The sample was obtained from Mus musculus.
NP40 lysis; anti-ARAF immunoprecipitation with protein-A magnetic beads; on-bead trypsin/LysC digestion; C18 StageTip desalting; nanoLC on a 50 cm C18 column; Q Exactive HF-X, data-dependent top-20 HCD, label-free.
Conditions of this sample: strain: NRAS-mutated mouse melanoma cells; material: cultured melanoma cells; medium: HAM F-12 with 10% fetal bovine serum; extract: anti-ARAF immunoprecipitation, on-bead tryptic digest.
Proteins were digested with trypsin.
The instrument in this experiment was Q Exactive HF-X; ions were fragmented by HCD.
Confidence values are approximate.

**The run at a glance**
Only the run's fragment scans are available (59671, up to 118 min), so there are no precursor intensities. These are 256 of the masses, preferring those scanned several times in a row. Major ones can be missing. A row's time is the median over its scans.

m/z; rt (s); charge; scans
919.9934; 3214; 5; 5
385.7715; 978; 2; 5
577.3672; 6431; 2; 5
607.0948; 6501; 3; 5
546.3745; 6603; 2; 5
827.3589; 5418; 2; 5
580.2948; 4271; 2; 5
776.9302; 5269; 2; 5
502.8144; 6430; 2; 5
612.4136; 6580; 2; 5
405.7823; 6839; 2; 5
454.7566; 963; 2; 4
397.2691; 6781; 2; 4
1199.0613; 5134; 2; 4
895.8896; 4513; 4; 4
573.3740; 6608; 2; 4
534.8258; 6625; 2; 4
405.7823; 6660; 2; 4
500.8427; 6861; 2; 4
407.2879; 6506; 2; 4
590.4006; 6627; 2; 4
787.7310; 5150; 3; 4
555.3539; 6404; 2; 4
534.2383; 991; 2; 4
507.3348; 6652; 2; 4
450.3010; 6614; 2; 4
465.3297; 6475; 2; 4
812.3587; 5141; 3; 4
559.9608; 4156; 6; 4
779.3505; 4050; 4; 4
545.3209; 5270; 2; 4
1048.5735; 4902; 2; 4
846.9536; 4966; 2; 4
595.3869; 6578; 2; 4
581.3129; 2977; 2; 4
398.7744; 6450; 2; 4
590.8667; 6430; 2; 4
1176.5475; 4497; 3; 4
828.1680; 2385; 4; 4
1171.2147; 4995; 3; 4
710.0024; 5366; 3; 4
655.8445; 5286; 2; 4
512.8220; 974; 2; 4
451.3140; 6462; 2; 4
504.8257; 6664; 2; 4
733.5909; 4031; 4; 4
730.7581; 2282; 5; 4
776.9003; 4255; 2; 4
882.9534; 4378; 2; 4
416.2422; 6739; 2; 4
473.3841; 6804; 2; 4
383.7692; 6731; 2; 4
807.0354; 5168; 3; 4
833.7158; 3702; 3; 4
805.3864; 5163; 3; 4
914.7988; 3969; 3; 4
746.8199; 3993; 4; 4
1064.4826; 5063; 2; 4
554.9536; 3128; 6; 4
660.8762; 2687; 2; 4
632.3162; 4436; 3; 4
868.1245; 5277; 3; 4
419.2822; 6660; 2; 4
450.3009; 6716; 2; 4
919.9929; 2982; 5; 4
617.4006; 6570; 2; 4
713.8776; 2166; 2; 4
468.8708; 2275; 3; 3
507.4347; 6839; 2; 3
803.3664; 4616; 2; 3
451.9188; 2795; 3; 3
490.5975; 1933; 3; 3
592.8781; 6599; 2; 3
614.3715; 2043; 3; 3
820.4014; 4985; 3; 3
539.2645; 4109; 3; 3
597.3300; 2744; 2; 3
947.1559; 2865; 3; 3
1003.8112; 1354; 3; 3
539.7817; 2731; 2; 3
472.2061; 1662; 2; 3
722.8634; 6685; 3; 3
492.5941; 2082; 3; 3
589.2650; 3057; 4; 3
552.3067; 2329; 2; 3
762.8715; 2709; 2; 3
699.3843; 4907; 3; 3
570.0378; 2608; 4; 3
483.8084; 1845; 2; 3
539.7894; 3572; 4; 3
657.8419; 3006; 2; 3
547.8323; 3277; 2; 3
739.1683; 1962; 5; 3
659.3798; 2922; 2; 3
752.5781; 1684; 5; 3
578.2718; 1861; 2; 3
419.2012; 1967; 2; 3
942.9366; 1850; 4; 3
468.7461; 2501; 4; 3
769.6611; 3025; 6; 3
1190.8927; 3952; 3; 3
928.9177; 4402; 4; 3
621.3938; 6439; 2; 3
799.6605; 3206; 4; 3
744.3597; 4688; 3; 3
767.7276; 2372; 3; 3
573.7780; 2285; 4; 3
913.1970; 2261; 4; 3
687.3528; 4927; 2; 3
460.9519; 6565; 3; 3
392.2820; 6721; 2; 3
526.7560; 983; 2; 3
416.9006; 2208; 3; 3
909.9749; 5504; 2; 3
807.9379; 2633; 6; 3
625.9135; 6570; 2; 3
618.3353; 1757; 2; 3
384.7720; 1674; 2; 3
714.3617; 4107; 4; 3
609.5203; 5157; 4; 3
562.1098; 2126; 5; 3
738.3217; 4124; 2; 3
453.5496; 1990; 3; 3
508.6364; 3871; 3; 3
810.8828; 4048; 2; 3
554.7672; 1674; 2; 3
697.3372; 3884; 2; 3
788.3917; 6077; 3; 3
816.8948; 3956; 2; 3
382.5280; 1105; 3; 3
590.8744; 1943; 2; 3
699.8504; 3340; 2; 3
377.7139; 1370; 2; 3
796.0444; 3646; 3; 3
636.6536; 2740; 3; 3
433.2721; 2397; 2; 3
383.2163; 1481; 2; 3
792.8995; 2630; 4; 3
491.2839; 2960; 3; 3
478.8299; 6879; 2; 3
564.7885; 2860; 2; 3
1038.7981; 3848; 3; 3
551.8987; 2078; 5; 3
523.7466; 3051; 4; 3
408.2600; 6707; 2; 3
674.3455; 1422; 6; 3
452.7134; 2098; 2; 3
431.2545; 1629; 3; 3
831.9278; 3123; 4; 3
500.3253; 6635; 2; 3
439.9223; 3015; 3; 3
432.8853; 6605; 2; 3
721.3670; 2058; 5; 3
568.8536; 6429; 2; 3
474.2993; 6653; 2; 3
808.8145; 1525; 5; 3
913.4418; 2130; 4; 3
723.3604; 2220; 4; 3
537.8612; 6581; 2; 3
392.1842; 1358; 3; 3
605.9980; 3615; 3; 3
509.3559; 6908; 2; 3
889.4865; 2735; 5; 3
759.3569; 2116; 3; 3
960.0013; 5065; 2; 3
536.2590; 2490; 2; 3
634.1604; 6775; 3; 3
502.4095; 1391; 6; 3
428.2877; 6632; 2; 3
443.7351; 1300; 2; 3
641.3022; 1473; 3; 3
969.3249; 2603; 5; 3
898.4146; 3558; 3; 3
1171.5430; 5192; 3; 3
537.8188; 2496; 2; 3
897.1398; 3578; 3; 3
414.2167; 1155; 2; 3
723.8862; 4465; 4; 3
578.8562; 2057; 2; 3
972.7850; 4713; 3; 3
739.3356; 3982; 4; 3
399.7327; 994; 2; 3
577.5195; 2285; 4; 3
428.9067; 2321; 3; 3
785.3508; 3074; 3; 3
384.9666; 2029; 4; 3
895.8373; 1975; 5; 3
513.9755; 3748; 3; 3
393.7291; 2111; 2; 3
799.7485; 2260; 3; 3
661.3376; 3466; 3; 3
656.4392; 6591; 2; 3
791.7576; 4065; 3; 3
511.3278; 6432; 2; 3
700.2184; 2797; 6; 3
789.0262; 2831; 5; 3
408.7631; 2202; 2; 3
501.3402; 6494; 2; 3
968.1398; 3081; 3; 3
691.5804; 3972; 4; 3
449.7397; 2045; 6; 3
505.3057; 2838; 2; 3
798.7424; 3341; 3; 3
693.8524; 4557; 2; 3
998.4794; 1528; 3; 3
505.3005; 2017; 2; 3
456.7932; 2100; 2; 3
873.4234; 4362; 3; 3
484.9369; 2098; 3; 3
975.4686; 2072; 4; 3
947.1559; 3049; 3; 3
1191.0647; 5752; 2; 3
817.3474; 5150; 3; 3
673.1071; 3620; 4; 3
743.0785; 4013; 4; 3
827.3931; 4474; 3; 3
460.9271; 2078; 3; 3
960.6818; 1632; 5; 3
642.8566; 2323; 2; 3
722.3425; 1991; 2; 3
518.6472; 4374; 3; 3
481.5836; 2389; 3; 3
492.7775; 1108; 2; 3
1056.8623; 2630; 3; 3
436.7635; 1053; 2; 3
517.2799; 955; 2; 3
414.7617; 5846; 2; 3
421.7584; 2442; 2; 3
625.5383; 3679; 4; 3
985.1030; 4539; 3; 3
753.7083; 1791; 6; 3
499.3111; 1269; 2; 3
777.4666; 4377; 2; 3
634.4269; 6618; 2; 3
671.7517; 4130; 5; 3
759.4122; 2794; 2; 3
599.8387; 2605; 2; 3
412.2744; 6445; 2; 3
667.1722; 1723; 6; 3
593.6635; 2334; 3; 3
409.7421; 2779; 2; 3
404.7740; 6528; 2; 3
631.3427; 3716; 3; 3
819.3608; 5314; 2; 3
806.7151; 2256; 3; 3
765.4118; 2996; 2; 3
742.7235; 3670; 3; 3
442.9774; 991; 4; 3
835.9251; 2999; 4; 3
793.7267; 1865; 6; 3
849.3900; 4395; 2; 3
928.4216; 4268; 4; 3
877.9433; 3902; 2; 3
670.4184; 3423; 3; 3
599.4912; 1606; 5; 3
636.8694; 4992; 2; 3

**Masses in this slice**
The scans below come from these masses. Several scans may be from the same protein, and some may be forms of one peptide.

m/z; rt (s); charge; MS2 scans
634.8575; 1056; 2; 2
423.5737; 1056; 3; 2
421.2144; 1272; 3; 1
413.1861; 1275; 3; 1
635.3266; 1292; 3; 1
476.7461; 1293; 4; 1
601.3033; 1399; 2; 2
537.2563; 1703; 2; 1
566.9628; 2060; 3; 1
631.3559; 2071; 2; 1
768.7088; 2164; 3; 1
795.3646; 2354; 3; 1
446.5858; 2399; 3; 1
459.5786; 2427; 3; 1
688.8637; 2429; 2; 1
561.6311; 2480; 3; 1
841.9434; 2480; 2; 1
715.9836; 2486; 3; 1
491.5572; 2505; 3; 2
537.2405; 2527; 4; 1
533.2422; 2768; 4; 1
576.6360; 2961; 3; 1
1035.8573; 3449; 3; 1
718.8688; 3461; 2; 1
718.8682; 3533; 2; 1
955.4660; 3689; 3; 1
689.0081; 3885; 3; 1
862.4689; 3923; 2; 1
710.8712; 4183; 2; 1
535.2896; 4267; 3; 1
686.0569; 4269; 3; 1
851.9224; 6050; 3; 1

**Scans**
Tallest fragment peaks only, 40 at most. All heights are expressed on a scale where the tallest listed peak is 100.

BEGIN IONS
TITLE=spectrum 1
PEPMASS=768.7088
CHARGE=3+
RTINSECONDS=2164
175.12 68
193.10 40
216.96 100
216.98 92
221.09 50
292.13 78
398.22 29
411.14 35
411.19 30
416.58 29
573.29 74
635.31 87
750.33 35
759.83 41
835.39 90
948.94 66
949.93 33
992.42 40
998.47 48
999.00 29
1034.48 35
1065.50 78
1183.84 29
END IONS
Possible sequences:
1. GYAVGAQPRPSANREDFSPER (0.90)
From: E3 ubiquitin-protein ligase RBBP6 (Rbbp6, P97868)
Labelled peaks: 175.12 y1, 193.10 a2, 221.09 b2, 292.13 b3, 635.31 y5, 835.39 b16++, 948.94 y17-NH3++, 998.47 y18-NH3++, 1065.50 b20++

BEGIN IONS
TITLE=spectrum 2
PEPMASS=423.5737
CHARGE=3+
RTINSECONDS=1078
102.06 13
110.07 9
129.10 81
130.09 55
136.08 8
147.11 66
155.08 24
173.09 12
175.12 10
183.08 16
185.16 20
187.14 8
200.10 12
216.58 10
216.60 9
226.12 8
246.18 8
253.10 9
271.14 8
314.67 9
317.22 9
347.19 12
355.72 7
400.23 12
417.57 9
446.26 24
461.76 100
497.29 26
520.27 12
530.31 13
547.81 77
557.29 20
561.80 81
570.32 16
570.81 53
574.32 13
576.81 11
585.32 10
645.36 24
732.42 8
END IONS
Possible sequences:
1. VLNRARPDAEK (0.99)
From: Actin-related protein 2/3 complex subunit 2 (Arpc2, Q9CVB6)
Labelled peaks: 102.06 immonium E, 129.10 y1-H2O, 130.09 y1-NH3, 147.11 y1, 185.16 a2, 347.19 y3, 355.72 b6++, 417.57 p-H2O+++, 461.76 b8++, 497.29 b9++, 520.27 y9-NH3++, 561.80 b10++, 576.81 y10-NH3++, 585.32 y10++
Likely interfering peptide: EAAQEAVK, charge 2, m/z 423.22; its peaks: 246.18 y2, 317.22 y3, 446.26 y4, 574.32 y5, 645.36 y6

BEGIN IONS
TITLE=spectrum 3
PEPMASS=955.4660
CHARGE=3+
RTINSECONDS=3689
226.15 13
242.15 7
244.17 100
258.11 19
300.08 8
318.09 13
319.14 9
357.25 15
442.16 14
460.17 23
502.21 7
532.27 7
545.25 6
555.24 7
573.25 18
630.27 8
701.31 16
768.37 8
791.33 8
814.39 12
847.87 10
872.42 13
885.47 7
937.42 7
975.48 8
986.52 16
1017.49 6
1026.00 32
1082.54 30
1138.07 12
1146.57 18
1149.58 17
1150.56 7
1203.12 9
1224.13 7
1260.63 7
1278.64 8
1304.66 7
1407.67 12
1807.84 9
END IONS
Possible sequences:
1. AADSDLQITNAQTKEEYTDDNALIPK (0.99)
From: E3 ubiquitin-protein ligase RBBP6 (Rbbp6, P97868)
Labelled peaks: 226.15 y2-H2O, 242.15 int LQ, 244.17 y2, 258.11 b3, 300.08 int DSD-H2O, 318.09 int DSD, 357.25 y3, 442.16 b5-H2O, 460.17 b5, 545.25 a6, 555.24 b6-H2O, 573.25 b6, 701.31 b7, 814.39 b8, 885.47 y8, 975.48 y17++, 986.52 y9, 1017.49 y18-NH3++, 1026.00 y18++, 1082.54 y19++, 1138.07 y20-NH3++, 1146.57 y20++, 1149.58 y10, 1203.12 y21++, 1260.63 y22++, 1278.64 y11, 1407.67 y12

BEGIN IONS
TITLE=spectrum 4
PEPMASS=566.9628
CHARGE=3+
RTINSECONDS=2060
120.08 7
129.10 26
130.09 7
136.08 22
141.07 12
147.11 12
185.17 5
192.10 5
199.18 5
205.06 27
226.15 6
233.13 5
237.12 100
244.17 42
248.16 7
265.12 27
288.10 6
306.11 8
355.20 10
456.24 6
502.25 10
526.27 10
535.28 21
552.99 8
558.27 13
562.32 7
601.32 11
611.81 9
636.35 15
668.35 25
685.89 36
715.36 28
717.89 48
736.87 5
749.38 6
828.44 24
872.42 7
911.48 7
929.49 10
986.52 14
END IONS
Possible sequences:
1. TYVISRTEPVM(ox)GTTK (0.90)
From: E3 ubiquitin-protein ligase RBBP6 (Rbbp6, P97868)
Labelled peaks: 129.10 y1-H2O, 130.09 y1-NH3, 136.08 immonium Y, 147.11 y1, 237.12 a2, 248.16 y2, 265.12 b2, 611.81 y11++, 636.35 y12-CH4SO++, 668.35 y12++, 685.89 y13-CH4SO++, 717.89 y13++, 749.38 y7
Likely interfering peptide: M(ox)GTLNVEEPK, charge 2, m/z 567.28; its peaks: 205.06 b2, 244.17 y2, 306.11 b3, 502.25 y4, 601.32 y5, 715.36 y6, 828.44 y7, 929.49 y8, 986.52 y9

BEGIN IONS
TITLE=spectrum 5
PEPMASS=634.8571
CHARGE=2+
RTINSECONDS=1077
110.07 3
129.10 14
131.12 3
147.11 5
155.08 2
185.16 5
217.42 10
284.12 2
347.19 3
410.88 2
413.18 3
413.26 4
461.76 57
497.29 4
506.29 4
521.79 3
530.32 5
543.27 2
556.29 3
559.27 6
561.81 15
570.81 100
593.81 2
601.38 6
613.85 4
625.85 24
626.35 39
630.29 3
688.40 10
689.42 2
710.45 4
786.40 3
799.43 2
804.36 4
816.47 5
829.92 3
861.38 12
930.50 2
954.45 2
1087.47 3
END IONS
Same neutral mass as scan 2, at another charge and at about the same time. Recurring here: scan 2's b8++, b9++, b10++, y1 and y3.
Possible sequences:
1. VLNRARPDAEK (0.99)
From: Actin-related protein 2/3 complex subunit 2 (Arpc2, Q9CVB6)
Labelled peaks: 129.10 y1-H2O, 147.11 y1, 185.16 a2, 347.19 y3, 461.76 b8++, 497.29 b9++, 559.27 y5, 561.81 b10++, 625.85 p-H2O++, 626.35 p-NH3++, 710.45 b6, 786.40 y7
Likely interfering peptide: RQNGSSSSGPEQSAGGIRK, charge 3, m/z 634.98; its peaks: 601.38 y6, 804.36 b8, 816.47 y8, 861.38 b9, 1087.47 b11

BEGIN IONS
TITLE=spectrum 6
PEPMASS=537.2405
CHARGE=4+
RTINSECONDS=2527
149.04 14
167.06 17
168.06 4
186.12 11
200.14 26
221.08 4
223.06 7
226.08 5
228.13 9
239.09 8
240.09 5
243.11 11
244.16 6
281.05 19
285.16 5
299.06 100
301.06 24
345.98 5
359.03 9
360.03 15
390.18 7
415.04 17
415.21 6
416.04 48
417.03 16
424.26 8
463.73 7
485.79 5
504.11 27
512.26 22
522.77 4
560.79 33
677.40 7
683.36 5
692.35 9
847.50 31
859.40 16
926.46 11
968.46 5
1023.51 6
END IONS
Possible sequences:
1. AMM(ox)SQSGHEYDPINYMKK (0.40)
2. AM(ox)MSQSGHEYDPINYMKK (0.20)
The site of the modification is ambiguous.
From: E3 ubiquitin-protein ligase RBBP6 (Rbbp6, P97868), if the peptide is right
Labelled peaks, taking the likeliest candidate: 285.16 y4++, 683.36 y5
Likely interfering peptide: NQFVPPPHAFGNQR, charge 3, m/z 536.94; its peaks: 243.11 b2, 390.18 b3, 692.35 y6, 926.46 y8, 1023.51 y9

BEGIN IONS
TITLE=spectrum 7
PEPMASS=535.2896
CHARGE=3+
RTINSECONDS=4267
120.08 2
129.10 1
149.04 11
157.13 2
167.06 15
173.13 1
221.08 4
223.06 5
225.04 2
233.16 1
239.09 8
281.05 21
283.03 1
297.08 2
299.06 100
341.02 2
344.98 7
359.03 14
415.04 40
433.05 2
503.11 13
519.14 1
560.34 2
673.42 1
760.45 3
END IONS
Possible sequences:
1. AIDDASASISLAQLTK (0.60)
From: E3 ubiquitin-protein ligase RBBP6 (Rbbp6, P97868), if the peptide is right
Labelled peaks: 129.10 y1-H2O, 157.13 a2, 560.34 y5, 673.42 y6, 760.45 y7

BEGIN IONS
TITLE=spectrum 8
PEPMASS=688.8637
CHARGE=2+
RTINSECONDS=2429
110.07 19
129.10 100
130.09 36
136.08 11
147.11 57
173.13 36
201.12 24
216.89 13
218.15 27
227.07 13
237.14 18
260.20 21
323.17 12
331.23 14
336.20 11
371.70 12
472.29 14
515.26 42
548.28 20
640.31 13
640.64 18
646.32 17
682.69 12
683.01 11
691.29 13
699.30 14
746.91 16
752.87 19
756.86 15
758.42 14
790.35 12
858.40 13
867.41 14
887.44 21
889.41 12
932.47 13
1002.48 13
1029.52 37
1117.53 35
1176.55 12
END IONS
Possible sequences:
1. YREVPPPYDIK (0.99)
From: E3 ubiquitin-protein ligase RBBP6 (Rbbp6, P97868)
Labelled peaks: 129.10 y1-H2O, 130.09 y1-NH3, 136.08 immonium Y, 147.11 y1, 260.20 y2, 323.17 b5++, 371.70 b6++, 548.28 b4, 1117.53 b9
Likely interfering peptide: SLSSDEATNPISR, charge 2, m/z 688.84; its peaks: 201.12 b2, 472.29 y4, 758.42 y7, 1002.48 y9, 1176.55 y11

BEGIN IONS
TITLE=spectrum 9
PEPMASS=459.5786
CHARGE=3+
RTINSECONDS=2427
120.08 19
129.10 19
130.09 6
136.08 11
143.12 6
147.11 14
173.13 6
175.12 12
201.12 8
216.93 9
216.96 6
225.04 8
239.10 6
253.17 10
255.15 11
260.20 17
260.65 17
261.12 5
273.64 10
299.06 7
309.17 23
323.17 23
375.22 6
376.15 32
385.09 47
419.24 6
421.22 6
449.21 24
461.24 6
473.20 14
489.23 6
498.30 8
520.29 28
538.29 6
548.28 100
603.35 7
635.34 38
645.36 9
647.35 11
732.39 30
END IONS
Same neutral mass as scan 8, in a different charge state and at about the same time. Shared peaks include that scan's b4, b5++, y1 and y2.
Possible sequences:
1. YREVPPPYDIK (0.99)
From: E3 ubiquitin-protein ligase RBBP6 (Rbbp6, P97868)
Labelled peaks: 129.10 y1-H2O, 130.09 y1-NH3, 136.08 immonium Y, 147.11 y1, 260.20 y2, 261.12 int PY, 323.17 b5++, 375.22 y3, 376.15 int PYD, 421.22 a3, 449.21 b3, 473.20 int PPYD, 489.23 int PYDI, 520.29 a4, 538.29 y4, 548.28 b4, 635.34 y5, 732.39 y6

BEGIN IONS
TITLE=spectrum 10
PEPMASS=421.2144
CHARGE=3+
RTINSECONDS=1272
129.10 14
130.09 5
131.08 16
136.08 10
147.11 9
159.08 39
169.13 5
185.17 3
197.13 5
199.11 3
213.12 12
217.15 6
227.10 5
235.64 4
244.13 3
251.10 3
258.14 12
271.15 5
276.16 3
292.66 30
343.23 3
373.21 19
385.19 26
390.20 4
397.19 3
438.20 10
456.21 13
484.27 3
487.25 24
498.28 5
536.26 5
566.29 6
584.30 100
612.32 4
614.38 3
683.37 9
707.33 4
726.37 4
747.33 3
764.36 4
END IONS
Possible sequences:
1. NRNLGGNYPEK (0.99)
From: E3 ubiquitin-protein ligase RBBP6 (Rbbp6, P97868)
Labelled peaks: 129.10 y1-H2O, 130.09 y1-NH3, 136.08 immonium Y, 147.11 y1, 258.14 y2-H2O, 271.15 b2, 276.16 y2, 373.21 y3, 385.19 b3, 498.28 b4, 612.32 b6, 707.33 y6, 726.37 b7, 747.33 y7-NH3, 764.36 y7

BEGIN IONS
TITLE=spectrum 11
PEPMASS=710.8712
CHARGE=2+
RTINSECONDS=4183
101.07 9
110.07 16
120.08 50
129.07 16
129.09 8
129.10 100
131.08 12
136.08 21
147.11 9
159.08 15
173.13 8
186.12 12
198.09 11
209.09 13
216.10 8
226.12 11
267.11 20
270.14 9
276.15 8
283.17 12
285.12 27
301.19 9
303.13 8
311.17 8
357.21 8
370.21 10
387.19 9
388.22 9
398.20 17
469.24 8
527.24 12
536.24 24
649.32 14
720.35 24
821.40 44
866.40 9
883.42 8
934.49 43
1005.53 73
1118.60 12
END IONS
Possible sequences:
1. GASSIAITALMEEK (0.99)
From: E3 ubiquitin-protein ligase RBBP6 (Rbbp6, P97868)
Labelled peaks: 101.07 a2, 129.07 b2, 129.10 y1-H2O, 131.08 int AS-CO, 147.11 y1, 159.08 int AS, 198.09 b3-H2O, 216.10 b3, 276.15 y2, 285.12 b4-H2O, 303.13 b4, 357.21 int AITA, 387.19 y3-H2O, 398.20 b5-H2O, 469.24 b6-H2O, 536.24 y4, 649.32 y5, 720.35 y6, 821.40 y7, 934.49 y8, 1005.53 y9, 1118.60 y10

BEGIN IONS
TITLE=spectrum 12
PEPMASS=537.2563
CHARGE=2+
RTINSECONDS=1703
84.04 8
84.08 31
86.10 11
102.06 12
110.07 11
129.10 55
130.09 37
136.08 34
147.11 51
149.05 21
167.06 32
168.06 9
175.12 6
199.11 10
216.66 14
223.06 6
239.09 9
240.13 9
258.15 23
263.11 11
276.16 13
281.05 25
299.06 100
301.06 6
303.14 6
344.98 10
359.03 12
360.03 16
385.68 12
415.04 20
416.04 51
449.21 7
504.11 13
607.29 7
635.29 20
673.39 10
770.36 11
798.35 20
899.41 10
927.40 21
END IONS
Possible sequences:
1. YREWYEK (0.99)
From: E3 ubiquitin-protein ligase RBBP6 (Rbbp6, P97868)
Labelled peaks: 84.04 immonium E-H2O, 84.08 immonium K-NH3, 102.06 immonium E, 129.10 y1-H2O, 130.09 y1-NH3, 136.08 immonium Y, 147.11 y1, 258.15 y2-H2O, 276.16 y2, 303.14 b2-NH3, 449.21 b3, 607.29 y4-H2O, 635.29 b4, 770.36 a5, 798.35 b5, 927.40 b6

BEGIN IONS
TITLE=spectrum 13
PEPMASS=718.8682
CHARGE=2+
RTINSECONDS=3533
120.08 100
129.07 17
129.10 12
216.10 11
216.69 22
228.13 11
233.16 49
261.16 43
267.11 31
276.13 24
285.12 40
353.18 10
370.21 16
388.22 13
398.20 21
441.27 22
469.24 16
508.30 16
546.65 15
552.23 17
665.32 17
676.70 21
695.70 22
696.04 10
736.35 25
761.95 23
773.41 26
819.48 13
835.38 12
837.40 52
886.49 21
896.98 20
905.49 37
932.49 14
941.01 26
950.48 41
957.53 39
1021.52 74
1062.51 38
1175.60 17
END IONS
Relative to scan 11, this peptide measures about 15.99 Da heavier. Recurring here: scan 11's b2 and b3. Shifted by that mass: that scan's y4 to 552.23, y5 to 665.32, y6 to 736.35, y7 to 837.40, y8 to 950.48.
Possible sequences:
1. GASSIAITALM(ox)EEK (0.99)
From: E3 ubiquitin-protein ligase RBBP6 (Rbbp6, P97868)
Labelled peaks: 129.07 b2, 129.10 y1-H2O, 216.10 b3, 285.12 b4-H2O, 398.20 b5-H2O, 469.24 b6-H2O, 552.23 y4, 665.32 y5, 736.35 y6, 773.41 y7-CH4SO, 837.40 y7, 886.49 y8-CH4SO, 950.48 y8, 957.53 y9-CH4SO, 1021.52 y9

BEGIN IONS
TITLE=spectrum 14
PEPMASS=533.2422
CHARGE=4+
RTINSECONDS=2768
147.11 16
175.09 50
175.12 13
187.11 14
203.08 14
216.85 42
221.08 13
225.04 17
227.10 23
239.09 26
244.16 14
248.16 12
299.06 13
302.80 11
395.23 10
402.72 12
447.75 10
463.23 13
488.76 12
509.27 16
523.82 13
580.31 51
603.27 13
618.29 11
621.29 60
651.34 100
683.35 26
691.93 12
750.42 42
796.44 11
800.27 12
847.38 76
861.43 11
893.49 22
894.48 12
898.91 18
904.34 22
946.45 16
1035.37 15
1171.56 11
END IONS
Possible sequences:
1. AMMSQSGHEYDPINYMKK (0.90)
From: E3 ubiquitin-protein ligase RBBP6 (Rbbp6, P97868)
Labelled peaks: 147.11 y1, 175.09 a2, 203.08 b2, 683.35 y5, 796.44 y6, 893.49 y7, 898.91 y15++
Likely interfering peptide: KFSEEPEVAANFTK, charge 3, m/z 532.94; its peaks: 248.16 y2, 395.23 y3, 509.27 y4, 580.31 y5, 621.29 b5, 651.34 y6, 750.42 y7, 847.38 b7, 946.45 b8

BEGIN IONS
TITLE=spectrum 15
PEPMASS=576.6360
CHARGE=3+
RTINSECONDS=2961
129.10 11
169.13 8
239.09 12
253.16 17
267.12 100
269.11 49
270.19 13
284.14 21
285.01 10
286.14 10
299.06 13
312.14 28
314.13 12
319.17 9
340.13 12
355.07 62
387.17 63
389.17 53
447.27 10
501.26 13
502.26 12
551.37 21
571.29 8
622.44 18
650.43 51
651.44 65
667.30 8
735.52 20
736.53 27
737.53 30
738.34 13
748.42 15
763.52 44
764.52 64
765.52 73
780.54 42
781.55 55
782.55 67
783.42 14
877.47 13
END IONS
Possible sequences:
1. HSEALEALETSIKGSR (0.90)
From: FERM, ARHGEF and pleckstrin domain-containing protein 1 (Farp1, F8VPU2)
Labelled peaks: 319.17 y3, 447.27 y4, 667.30 b6, 738.34 b7, 748.42 y7, 877.47 y8

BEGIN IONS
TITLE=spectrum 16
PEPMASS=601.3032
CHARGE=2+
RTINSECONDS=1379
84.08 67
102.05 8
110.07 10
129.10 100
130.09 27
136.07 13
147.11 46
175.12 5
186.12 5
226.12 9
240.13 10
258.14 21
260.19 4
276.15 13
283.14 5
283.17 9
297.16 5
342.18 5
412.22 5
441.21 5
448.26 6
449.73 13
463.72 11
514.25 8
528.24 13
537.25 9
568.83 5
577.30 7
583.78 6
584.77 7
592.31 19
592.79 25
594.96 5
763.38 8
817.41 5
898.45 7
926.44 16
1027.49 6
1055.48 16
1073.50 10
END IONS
Against scan 12, this peptide measures about 128.09 Da heavier. The peaks in common include that scan's y1 and y2. Shifted by that mass: scan 12's b3 to 577.30 (b4 here), b4 to 763.38 (b5 here), b5 to 926.44 (b6 here), b6 to 1055.48 (b7 here).
Possible sequences:
1. KYREWYEK (0.99)
From: E3 ubiquitin-protein ligase RBBP6 (Rbbp6, P97868)
Labelled peaks: 84.08 immonium K-NH3, 102.05 immonium E, 129.10 y1-H2O, 130.09 y1-NH3, 136.07 immonium Y, 147.11 y1, 258.14 y2-H2O, 276.15 y2, 448.26 b3, 463.72 b6++, 528.24 b7++, 537.25 y7++, 577.30 b4, 592.79 p-NH3++, 763.38 b5, 926.44 b6, 1027.49 a7, 1055.48 b7, 1073.50 y7

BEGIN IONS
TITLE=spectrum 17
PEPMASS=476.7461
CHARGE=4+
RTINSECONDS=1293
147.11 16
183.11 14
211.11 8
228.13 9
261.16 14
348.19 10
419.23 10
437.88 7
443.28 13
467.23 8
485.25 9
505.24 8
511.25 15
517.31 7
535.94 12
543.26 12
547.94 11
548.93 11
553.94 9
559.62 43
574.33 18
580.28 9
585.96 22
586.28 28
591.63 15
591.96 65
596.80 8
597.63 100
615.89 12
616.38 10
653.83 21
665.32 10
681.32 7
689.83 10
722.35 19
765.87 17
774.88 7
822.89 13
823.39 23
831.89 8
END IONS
Possible sequences:
1. INAARPGGGRPGWEHSNK (0.90)
From: E3 ubiquitin-protein ligase RBBP6 (Rbbp6, P97868)
Labelled peaks: 147.11 y1, 211.11 b2-NH3, 228.13 b2, 261.16 y2, 348.19 y3, 485.25 y4, 535.94 y15+++, 559.62 y16+++, 597.63 y17+++, 681.32 y13-NH3++, 689.83 y13++

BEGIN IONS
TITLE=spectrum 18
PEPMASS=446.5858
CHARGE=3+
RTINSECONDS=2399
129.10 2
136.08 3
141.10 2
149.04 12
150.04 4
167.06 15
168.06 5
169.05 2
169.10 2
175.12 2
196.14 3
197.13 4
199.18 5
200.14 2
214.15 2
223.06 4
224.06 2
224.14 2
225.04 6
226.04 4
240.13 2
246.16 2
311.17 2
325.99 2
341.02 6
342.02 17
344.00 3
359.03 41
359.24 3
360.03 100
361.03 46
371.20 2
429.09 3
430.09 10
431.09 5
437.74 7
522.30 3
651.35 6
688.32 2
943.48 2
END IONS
Possible sequences:
1. LLPAAALTSEHSK (0.90)
From: E3 ubiquitin-protein ligase RBBP6 (Rbbp6, P97868)
Labelled peaks: 129.10 y1-H2O, 199.18 a2, 371.20 y3, 688.32 y6, 943.48 y9

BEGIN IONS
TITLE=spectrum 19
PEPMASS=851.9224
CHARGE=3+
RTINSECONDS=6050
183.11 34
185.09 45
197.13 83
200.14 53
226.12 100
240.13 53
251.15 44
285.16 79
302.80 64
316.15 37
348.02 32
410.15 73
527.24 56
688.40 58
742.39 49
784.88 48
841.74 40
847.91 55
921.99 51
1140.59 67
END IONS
Possible sequences: not identified

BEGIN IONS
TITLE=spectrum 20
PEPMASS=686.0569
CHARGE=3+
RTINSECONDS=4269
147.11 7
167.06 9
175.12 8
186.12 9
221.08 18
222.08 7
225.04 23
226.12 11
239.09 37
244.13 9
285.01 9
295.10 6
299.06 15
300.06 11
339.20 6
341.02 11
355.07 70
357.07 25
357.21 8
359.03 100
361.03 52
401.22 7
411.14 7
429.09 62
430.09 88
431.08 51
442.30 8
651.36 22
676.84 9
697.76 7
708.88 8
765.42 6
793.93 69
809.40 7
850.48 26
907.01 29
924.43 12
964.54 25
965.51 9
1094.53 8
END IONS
Possible sequences:
1. KDLIGIDNLVTPGREFIR (0.90)
From: FERM, ARHGEF and pleckstrin domain-containing protein 1 (Farp1, F8VPU2)
Labelled peaks: 175.12 y1, 226.12 b2-H2O, 244.13 b2, 339.20 b3-H2O, 357.21 b3, 651.36 y11++, 708.88 y12++, 765.42 y13++, 793.93 y14++, 850.48 y15++, 907.01 y16++, 964.54 y17++

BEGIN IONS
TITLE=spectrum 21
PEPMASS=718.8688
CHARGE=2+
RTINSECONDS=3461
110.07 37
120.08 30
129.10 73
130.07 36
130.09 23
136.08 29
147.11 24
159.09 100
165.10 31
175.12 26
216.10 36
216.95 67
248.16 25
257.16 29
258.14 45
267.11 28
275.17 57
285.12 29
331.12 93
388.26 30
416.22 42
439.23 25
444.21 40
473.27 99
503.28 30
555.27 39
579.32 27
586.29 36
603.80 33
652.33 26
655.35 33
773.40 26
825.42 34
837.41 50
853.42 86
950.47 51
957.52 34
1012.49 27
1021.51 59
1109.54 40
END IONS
Same precursor as scan 13. The peaks in common include that scan's b3, y7, y8 and y9.
Possible sequences:
1. GASSIAITALM(ox)EEK (0.90)
From: E3 ubiquitin-protein ligase RBBP6 (Rbbp6, P97868)
Labelled peaks: 129.10 y1-H2O, 130.09 y1-NH3, 147.11 y1, 216.10 b3, 258.14 y2-H2O, 285.12 b4-H2O, 416.22 b5, 837.41 y7, 950.47 y8, 1021.51 y9
Likely interfering peptide: GGRPNEIEPPPPEMPPWQK, charge 3, m/z 719.36; its peaks: 275.17 y2, 655.35 y5, 853.42 b8, 1012.49 y8, 1109.54 y9

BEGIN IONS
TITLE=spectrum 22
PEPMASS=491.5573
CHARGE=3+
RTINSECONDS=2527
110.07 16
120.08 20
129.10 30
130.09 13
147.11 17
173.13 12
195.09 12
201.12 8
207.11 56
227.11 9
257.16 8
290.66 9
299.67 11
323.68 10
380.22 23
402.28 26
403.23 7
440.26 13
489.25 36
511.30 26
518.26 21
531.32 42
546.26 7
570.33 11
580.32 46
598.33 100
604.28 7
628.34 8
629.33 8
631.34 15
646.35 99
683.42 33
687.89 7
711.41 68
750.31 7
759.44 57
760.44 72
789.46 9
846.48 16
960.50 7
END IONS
Possible sequences:
1. SFM(ox)MEVKDPNMK (0.80)
2. SFMM(ox)EVKDPNMK (0.10)
The site of the modification is ambiguous.
From: E3 ubiquitin-protein ligase RBBP6 (Rbbp6, P97868)
Labelled peaks, taking the likeliest candidate: 120.08 immonium F, 129.10 y1-H2O, 130.09 y1-NH3, 147.11 y1, 207.11 a2, 489.25 y4, 546.26 y9++, 604.28 y5
Likely interfering peptide: SRPVASILDEVRK, charge 3, m/z 490.62; its peaks: 402.28 y3, 440.26 b4, 511.30 b5, 531.32 y4, 598.33 b6, 646.35 y5, 711.41 b7, 759.44 y6

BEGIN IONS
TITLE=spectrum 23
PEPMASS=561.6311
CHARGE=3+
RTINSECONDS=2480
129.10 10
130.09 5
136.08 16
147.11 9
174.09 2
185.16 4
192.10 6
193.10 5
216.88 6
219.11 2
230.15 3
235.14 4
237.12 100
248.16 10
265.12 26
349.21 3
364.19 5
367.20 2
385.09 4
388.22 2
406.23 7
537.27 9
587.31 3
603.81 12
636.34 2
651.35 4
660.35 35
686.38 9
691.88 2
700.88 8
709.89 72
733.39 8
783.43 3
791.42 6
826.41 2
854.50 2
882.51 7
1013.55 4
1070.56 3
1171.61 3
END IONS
Against scan 4, the neutral mass is about 16.00 Da lighter. Recurring here: that scan's b2, y1 and y2. Shifted by that mass, divided by the ion's charge: that scan's y7 to 733.39, y11++ to 603.81, y12++ to 660.35, y13++ to 709.89.
Possible sequences:
1. TYVISRTEPVMGTTK (0.99)
From: E3 ubiquitin-protein ligase RBBP6 (Rbbp6, P97868)
Labelled peaks: 129.10 y1-H2O, 130.09 y1-NH3, 136.08 immonium Y, 147.11 y1, 230.15 y2-H2O, 237.12 a2, 248.16 y2, 265.12 b2, 349.21 y3, 364.19 b3, 367.20 y7++, 388.22 y4-H2O, 406.23 y4, 537.27 y5, 603.81 y11++, 636.34 y6, 651.35 y12-H2O++, 660.35 y12++, 700.88 y13-H2O++, 709.89 y13++, 733.39 y7, 791.42 y14++

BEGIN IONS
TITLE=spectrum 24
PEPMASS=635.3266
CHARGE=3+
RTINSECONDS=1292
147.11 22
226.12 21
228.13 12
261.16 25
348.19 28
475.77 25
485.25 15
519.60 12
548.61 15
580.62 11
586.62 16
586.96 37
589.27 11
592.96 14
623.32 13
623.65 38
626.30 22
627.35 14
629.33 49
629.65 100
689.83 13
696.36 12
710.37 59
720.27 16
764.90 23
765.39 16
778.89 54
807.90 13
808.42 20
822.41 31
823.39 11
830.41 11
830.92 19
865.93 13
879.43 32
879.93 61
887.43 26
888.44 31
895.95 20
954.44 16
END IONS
The same neutral mass as scan 17, at another charge and at about the same time. Recurring here: that scan's b2, y1, y2, y3, y4 and y13++.
Possible sequences:
1. INAARPGGGRPGWEHSNK (0.90)
From: E3 ubiquitin-protein ligase RBBP6 (Rbbp6, P97868)
Labelled peaks: 147.11 y1, 228.13 b2, 261.16 y2, 348.19 y3, 475.77 b10++, 485.25 y4, 629.33 p-H2O+++, 629.65 p-NH3+++, 689.83 y13++, 710.37 b14++, 778.89 b15++, 822.41 b16++, 830.41 y16-NH3++, 879.43 b17++, 879.93 b17++ iso1, 887.43 y17-NH3++, 895.95 y17++, 954.44 y8

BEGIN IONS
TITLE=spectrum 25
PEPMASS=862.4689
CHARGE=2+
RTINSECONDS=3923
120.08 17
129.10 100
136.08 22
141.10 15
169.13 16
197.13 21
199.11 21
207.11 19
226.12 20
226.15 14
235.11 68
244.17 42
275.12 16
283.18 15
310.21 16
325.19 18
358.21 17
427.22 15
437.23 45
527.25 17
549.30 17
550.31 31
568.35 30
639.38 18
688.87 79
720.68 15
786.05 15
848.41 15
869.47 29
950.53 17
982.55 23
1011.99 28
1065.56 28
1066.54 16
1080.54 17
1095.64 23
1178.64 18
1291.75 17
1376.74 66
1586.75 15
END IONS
Possible sequences:
1. YAIPTIDAEAYAIGKK (0.90)
From: E3 ubiquitin-protein ligase RBBP6 (Rbbp6, P97868)
Labelled peaks: 129.10 y1-H2O, 136.08 immonium Y, 207.11 a2, 235.11 b2, 427.22 int PTID, 688.87 y13++, 950.53 y9, 1065.56 y10, 1178.64 y11, 1376.74 y13
Likely interfering peptide: IWHHTFYNELRVAPEEHPVLLTEAPLNPK, charge 4, m/z 863.45; its peaks: 244.17 y2, 358.21 y3, 437.23 b3, 568.35 y5, 639.38 y6, 869.47 y8, 982.55 y9, 1095.64 y10, 1291.75 y12

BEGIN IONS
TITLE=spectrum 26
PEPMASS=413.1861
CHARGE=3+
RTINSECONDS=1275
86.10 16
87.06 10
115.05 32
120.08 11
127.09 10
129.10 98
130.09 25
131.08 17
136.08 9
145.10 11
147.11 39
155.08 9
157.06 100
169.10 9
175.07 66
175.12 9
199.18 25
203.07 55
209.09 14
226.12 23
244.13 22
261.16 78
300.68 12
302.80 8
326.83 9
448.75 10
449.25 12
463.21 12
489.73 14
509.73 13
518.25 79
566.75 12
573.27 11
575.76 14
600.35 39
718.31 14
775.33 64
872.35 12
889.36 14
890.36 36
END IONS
Possible sequences:
1. SDGPFRDSDNK (0.99)
From: E3 ubiquitin-protein ligase RBBP6 (Rbbp6, P97868)
Labelled peaks: 87.06 immonium N, 120.08 immonium F, 127.09 int GP-CO, 129.10 y1-H2O, 130.09 y1-NH3, 131.08 y2++, 147.11 y1, 155.08 int GP, 175.07 a2, 203.07 b2, 244.13 y2-NH3, 261.16 y2, 326.83 y8+++, 463.21 y4, 489.73 y8++, 509.73 y9-NH3++, 518.25 y9++, 566.75 y10-H2O++, 575.76 y10++, 775.33 b7

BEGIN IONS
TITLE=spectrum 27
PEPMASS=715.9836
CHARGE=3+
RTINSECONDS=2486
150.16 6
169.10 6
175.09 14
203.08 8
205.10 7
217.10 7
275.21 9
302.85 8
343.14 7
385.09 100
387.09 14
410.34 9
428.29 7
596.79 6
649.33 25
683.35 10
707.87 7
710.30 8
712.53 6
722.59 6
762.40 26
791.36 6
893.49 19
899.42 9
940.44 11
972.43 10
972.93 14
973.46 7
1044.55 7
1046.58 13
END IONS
Against scan 14, the neutral mass is about 15.99 Da heavier. Shared peaks include scan 14's b2, y5 and y7.
Possible sequences:
1. AMM(ox)SQSGHEYDPINYMKK (0.90)
From: E3 ubiquitin-protein ligase RBBP6 (Rbbp6, P97868)
Labelled peaks: 175.09 a2, 203.08 b2, 275.21 y2, 683.35 y5, 710.30 p-NH3+++, 791.36 y13++, 893.49 y7, 940.44 y16-CH4SO++, 972.43 y16++, 972.93 y16++ iso1

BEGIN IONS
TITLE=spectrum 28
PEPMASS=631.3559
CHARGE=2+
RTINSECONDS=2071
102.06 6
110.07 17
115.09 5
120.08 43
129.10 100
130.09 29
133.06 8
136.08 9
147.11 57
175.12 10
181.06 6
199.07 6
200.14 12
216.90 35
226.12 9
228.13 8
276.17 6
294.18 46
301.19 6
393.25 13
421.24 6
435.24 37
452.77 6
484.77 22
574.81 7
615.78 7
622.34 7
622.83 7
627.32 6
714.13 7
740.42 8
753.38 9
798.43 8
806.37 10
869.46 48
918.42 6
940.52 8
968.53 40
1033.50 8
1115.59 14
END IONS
Possible sequences:
1. IGHRYIEVFK (0.99)
From: Heterogeneous nuclear ribonucleoprotein F (Hnrnpf, Q9Z2X1)
Labelled peaks: 102.06 immonium E, 110.07 immonium H, 120.08 immonium F, 129.10 y1-H2O, 130.09 y1-NH3, 136.08 immonium Y, 147.11 y1, 294.18 y2, 393.25 y3, 435.24 b7++, 484.77 b8++, 574.81 y9++, 622.34 p-H2O++, 740.42 b6, 798.43 y6, 869.46 b7, 968.53 b8, 1115.59 b9

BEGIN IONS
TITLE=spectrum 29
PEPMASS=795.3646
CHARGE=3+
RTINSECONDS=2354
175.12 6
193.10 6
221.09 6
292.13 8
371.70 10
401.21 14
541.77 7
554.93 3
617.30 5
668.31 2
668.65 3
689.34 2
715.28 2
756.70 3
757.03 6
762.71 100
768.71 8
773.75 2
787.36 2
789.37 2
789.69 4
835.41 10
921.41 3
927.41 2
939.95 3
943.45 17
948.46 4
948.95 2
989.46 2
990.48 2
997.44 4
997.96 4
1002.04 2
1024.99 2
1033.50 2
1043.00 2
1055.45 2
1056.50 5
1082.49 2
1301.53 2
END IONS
Against scan 1, the neutral mass is about 79.97 Da heavier. Shared peaks include that scan's b2, b3, b16++ and y1. Shifted by that mass: that scan's y5 to 715.28.
Possible sequences:
1. GYAVGAQPRPSANREDFS(ph)PER (0.90)
From: E3 ubiquitin-protein ligase RBBP6 (Rbbp6, P97868)
Labelled peaks: 175.12 y1, 193.10 a2, 221.09 b2, 292.13 b3, 401.21 y3, 617.30 y5-H3PO4, 715.28 y5, 762.71 p-H3PO4+++, 789.37 p-H2O+++, 789.69 p-NH3+++, 835.41 b16++, 943.45 b18-H3PO4++, 948.46 y17-H3PO4++, 997.44 y17++, 1033.50 y19-H3PO4++, 1056.50 b20-H3PO4++, 1082.49 y19++

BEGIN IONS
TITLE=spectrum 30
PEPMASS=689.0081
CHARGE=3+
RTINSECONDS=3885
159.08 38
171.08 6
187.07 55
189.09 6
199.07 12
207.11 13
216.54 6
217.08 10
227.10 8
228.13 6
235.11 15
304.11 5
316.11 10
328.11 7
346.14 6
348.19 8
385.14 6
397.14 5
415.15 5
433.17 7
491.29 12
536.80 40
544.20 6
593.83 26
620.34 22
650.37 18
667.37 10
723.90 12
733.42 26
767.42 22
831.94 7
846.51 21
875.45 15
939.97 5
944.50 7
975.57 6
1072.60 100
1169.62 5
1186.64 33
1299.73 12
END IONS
Possible sequences:
1. GEESESFLNPELLETSRK (0.99)
From: E3 ubiquitin-protein ligase RBBP6 (Rbbp6, P97868)
Labelled peaks: 159.08 a2, 171.08 int TS-H2O, 187.07 b2, 189.09 int TS, 199.07 int ES-H2O, 207.11 int SF-CO, 217.08 int ES, 227.10 int PE, 228.13 int LN, 235.11 int SF, 304.11 int SES, 316.11 b3, 348.19 int SFL, 385.14 b4-H2O, 491.29 y4, 536.80 y9++, 593.83 y10++, 620.34 y5, 650.37 y11++, 723.90 y12++, 733.42 y6, 767.42 y13++, 831.94 y14++, 846.51 y7, 875.45 y15++, 939.97 y16++, 1072.60 y9, 1169.62 y10-NH3, 1186.64 y10, 1299.73 y11

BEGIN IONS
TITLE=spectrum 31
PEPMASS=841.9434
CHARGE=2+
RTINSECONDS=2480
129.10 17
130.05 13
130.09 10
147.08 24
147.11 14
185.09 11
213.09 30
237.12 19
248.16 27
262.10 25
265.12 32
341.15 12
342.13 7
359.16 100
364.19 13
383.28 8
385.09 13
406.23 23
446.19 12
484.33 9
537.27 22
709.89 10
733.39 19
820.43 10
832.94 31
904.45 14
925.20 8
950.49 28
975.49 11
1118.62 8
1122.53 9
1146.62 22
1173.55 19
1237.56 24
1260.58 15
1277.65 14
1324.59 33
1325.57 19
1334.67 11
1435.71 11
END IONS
Same neutral mass as scan 23, at another charge and at about the same time. The peaks in common include that scan's b2, b3, y1, y2, y4, y5, y7 and y13++.
Possible sequences:
1. TYVISRTEPVMGTTK (0.99)
From: E3 ubiquitin-protein ligase RBBP6 (Rbbp6, P97868)
Labelled peaks: 129.10 y1-H2O, 130.09 y1-NH3, 147.11 y1, 237.12 a2, 248.16 y2, 265.12 b2, 364.19 b3, 406.23 y4, 537.27 y5, 709.89 y13++, 733.39 y7, 832.94 p-H2O++, 950.49 b8, 1118.62 a10, 1146.62 b10, 1277.65 b11, 1334.67 b12, 1435.71 b13

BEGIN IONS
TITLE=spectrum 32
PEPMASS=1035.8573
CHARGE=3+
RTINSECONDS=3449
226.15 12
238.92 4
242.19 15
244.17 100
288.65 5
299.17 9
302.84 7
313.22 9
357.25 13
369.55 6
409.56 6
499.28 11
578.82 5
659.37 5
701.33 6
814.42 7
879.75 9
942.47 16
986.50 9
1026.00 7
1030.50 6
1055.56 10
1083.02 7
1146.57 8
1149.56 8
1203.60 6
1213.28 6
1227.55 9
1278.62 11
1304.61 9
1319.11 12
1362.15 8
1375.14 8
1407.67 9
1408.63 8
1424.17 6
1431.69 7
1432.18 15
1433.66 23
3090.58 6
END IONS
Compared with scan 3, the neutral mass is about 241.17 Da heavier. Recurring here: scan 3's y2, y3, y9, y10, y11, y12, y18++ and y20++. Moved by the same mass: scan 3's b3 to 499.28 (b5 here), b6 to 814.42 (b8 here), b7 to 942.47 (b9 here), b8 to 1055.56 (b10 here).
Possible sequences:
1. LKAADSDLQITNAQTKEEYTDDNALIPK (0.90)
From: E3 ubiquitin-protein ligase RBBP6 (Rbbp6, P97868)
Labelled peaks: 226.15 y2-H2O, 242.19 b2, 244.17 y2, 299.17 int NAL, 313.22 b3, 357.25 y3, 499.28 b5, 578.82 b11++, 814.42 b8, 942.47 b9, 986.50 y9, 1026.00 y18++, 1055.56 b10, 1146.57 y20++, 1149.56 y10, 1278.62 y11, 1375.14 b25++, 1407.67 y12, 1424.17 y26-NH3++, 1431.69 b26++, 1432.18 b26++ iso1

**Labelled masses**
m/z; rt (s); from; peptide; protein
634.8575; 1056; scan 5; VLNRARPDAEK; Arpc2
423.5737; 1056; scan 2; VLNRARPDAEK; Arpc2
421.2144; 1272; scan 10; NRNLGGNYPEK; Rbbp6
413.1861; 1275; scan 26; SDGPFRDSDNK; Rbbp6
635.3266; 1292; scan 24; INAARPGGGRPGWEHSNK; Rbbp6
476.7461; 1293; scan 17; INAARPGGGRPGWEHSNK; Rbbp6
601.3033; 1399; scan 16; KYREWYEK; Rbbp6
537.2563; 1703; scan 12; YREWYEK; Rbbp6
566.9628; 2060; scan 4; TYVISRTEPVM(ox)GTTK; Rbbp6
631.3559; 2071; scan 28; IGHRYIEVFK; Hnrnpf
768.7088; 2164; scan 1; GYAVGAQPRPSANREDFSPER; Rbbp6
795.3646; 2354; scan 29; GYAVGAQPRPSANREDFS(ph)PER; Rbbp6
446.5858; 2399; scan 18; LLPAAALTSEHSK; Rbbp6
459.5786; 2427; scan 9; YREVPPPYDIK; Rbbp6
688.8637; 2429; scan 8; YREVPPPYDIK; Rbbp6
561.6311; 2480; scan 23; TYVISRTEPVMGTTK; Rbbp6
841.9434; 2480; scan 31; TYVISRTEPVMGTTK; Rbbp6
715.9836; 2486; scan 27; AMM(ox)SQSGHEYDPINYMKK; Rbbp6
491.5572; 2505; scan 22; SFM(ox)MEVKDPNMK (site uncertain); Rbbp6
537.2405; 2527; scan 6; AMM(ox)SQSGHEYDPINYMKK (only a guess); Rbbp6, if the peptide is right
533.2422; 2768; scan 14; AMMSQSGHEYDPINYMKK; Rbbp6
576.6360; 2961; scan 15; HSEALEALETSIKGSR; Farp1
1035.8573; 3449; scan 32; LKAADSDLQITNAQTKEEYTDDNALIPK; Rbbp6
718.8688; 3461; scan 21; GASSIAITALM(ox)EEK; Rbbp6
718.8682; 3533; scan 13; GASSIAITALM(ox)EEK; Rbbp6
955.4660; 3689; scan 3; AADSDLQITNAQTKEEYTDDNALIPK; Rbbp6
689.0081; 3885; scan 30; GEESESFLNPELLETSRK; Rbbp6
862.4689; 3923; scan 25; YAIPTIDAEAYAIGKK; Rbbp6
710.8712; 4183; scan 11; GASSIAITALMEEK; Rbbp6
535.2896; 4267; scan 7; AIDDASASISLAQLTK (uncertain); Rbbp6, if the peptide is right
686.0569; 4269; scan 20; KDLIGIDNLVTPGREFIR; Farp1
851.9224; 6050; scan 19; unknown; -

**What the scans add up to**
- Scans 1, 3, 4, 8, 9, 10, 11, 12, 13, 14, 16, 17, 18, 21, 22, 23, 24, 25, 26, 27, 29, 30, 31 and 32: 16 peptides of E3 ubiquitin-protein ligase RBBP6 (Rbbp6, P97868). These scans cover residues 39-66, 86-100, 133-150, 198-209, 219-234, 426-463, 494-511, 800-810, 834-841, 845-865, 892-902 and 943-960 of its 1790 residues. Scans 6 and 7 may belong here too.
- Scans 15 and 20: 2 peptides of FERM, ARHGEF and pleckstrin domain-containing protein 1 (Farp1, F8VPU2). These scans cover residues 647-662 and 748-765 of its 1048 residues.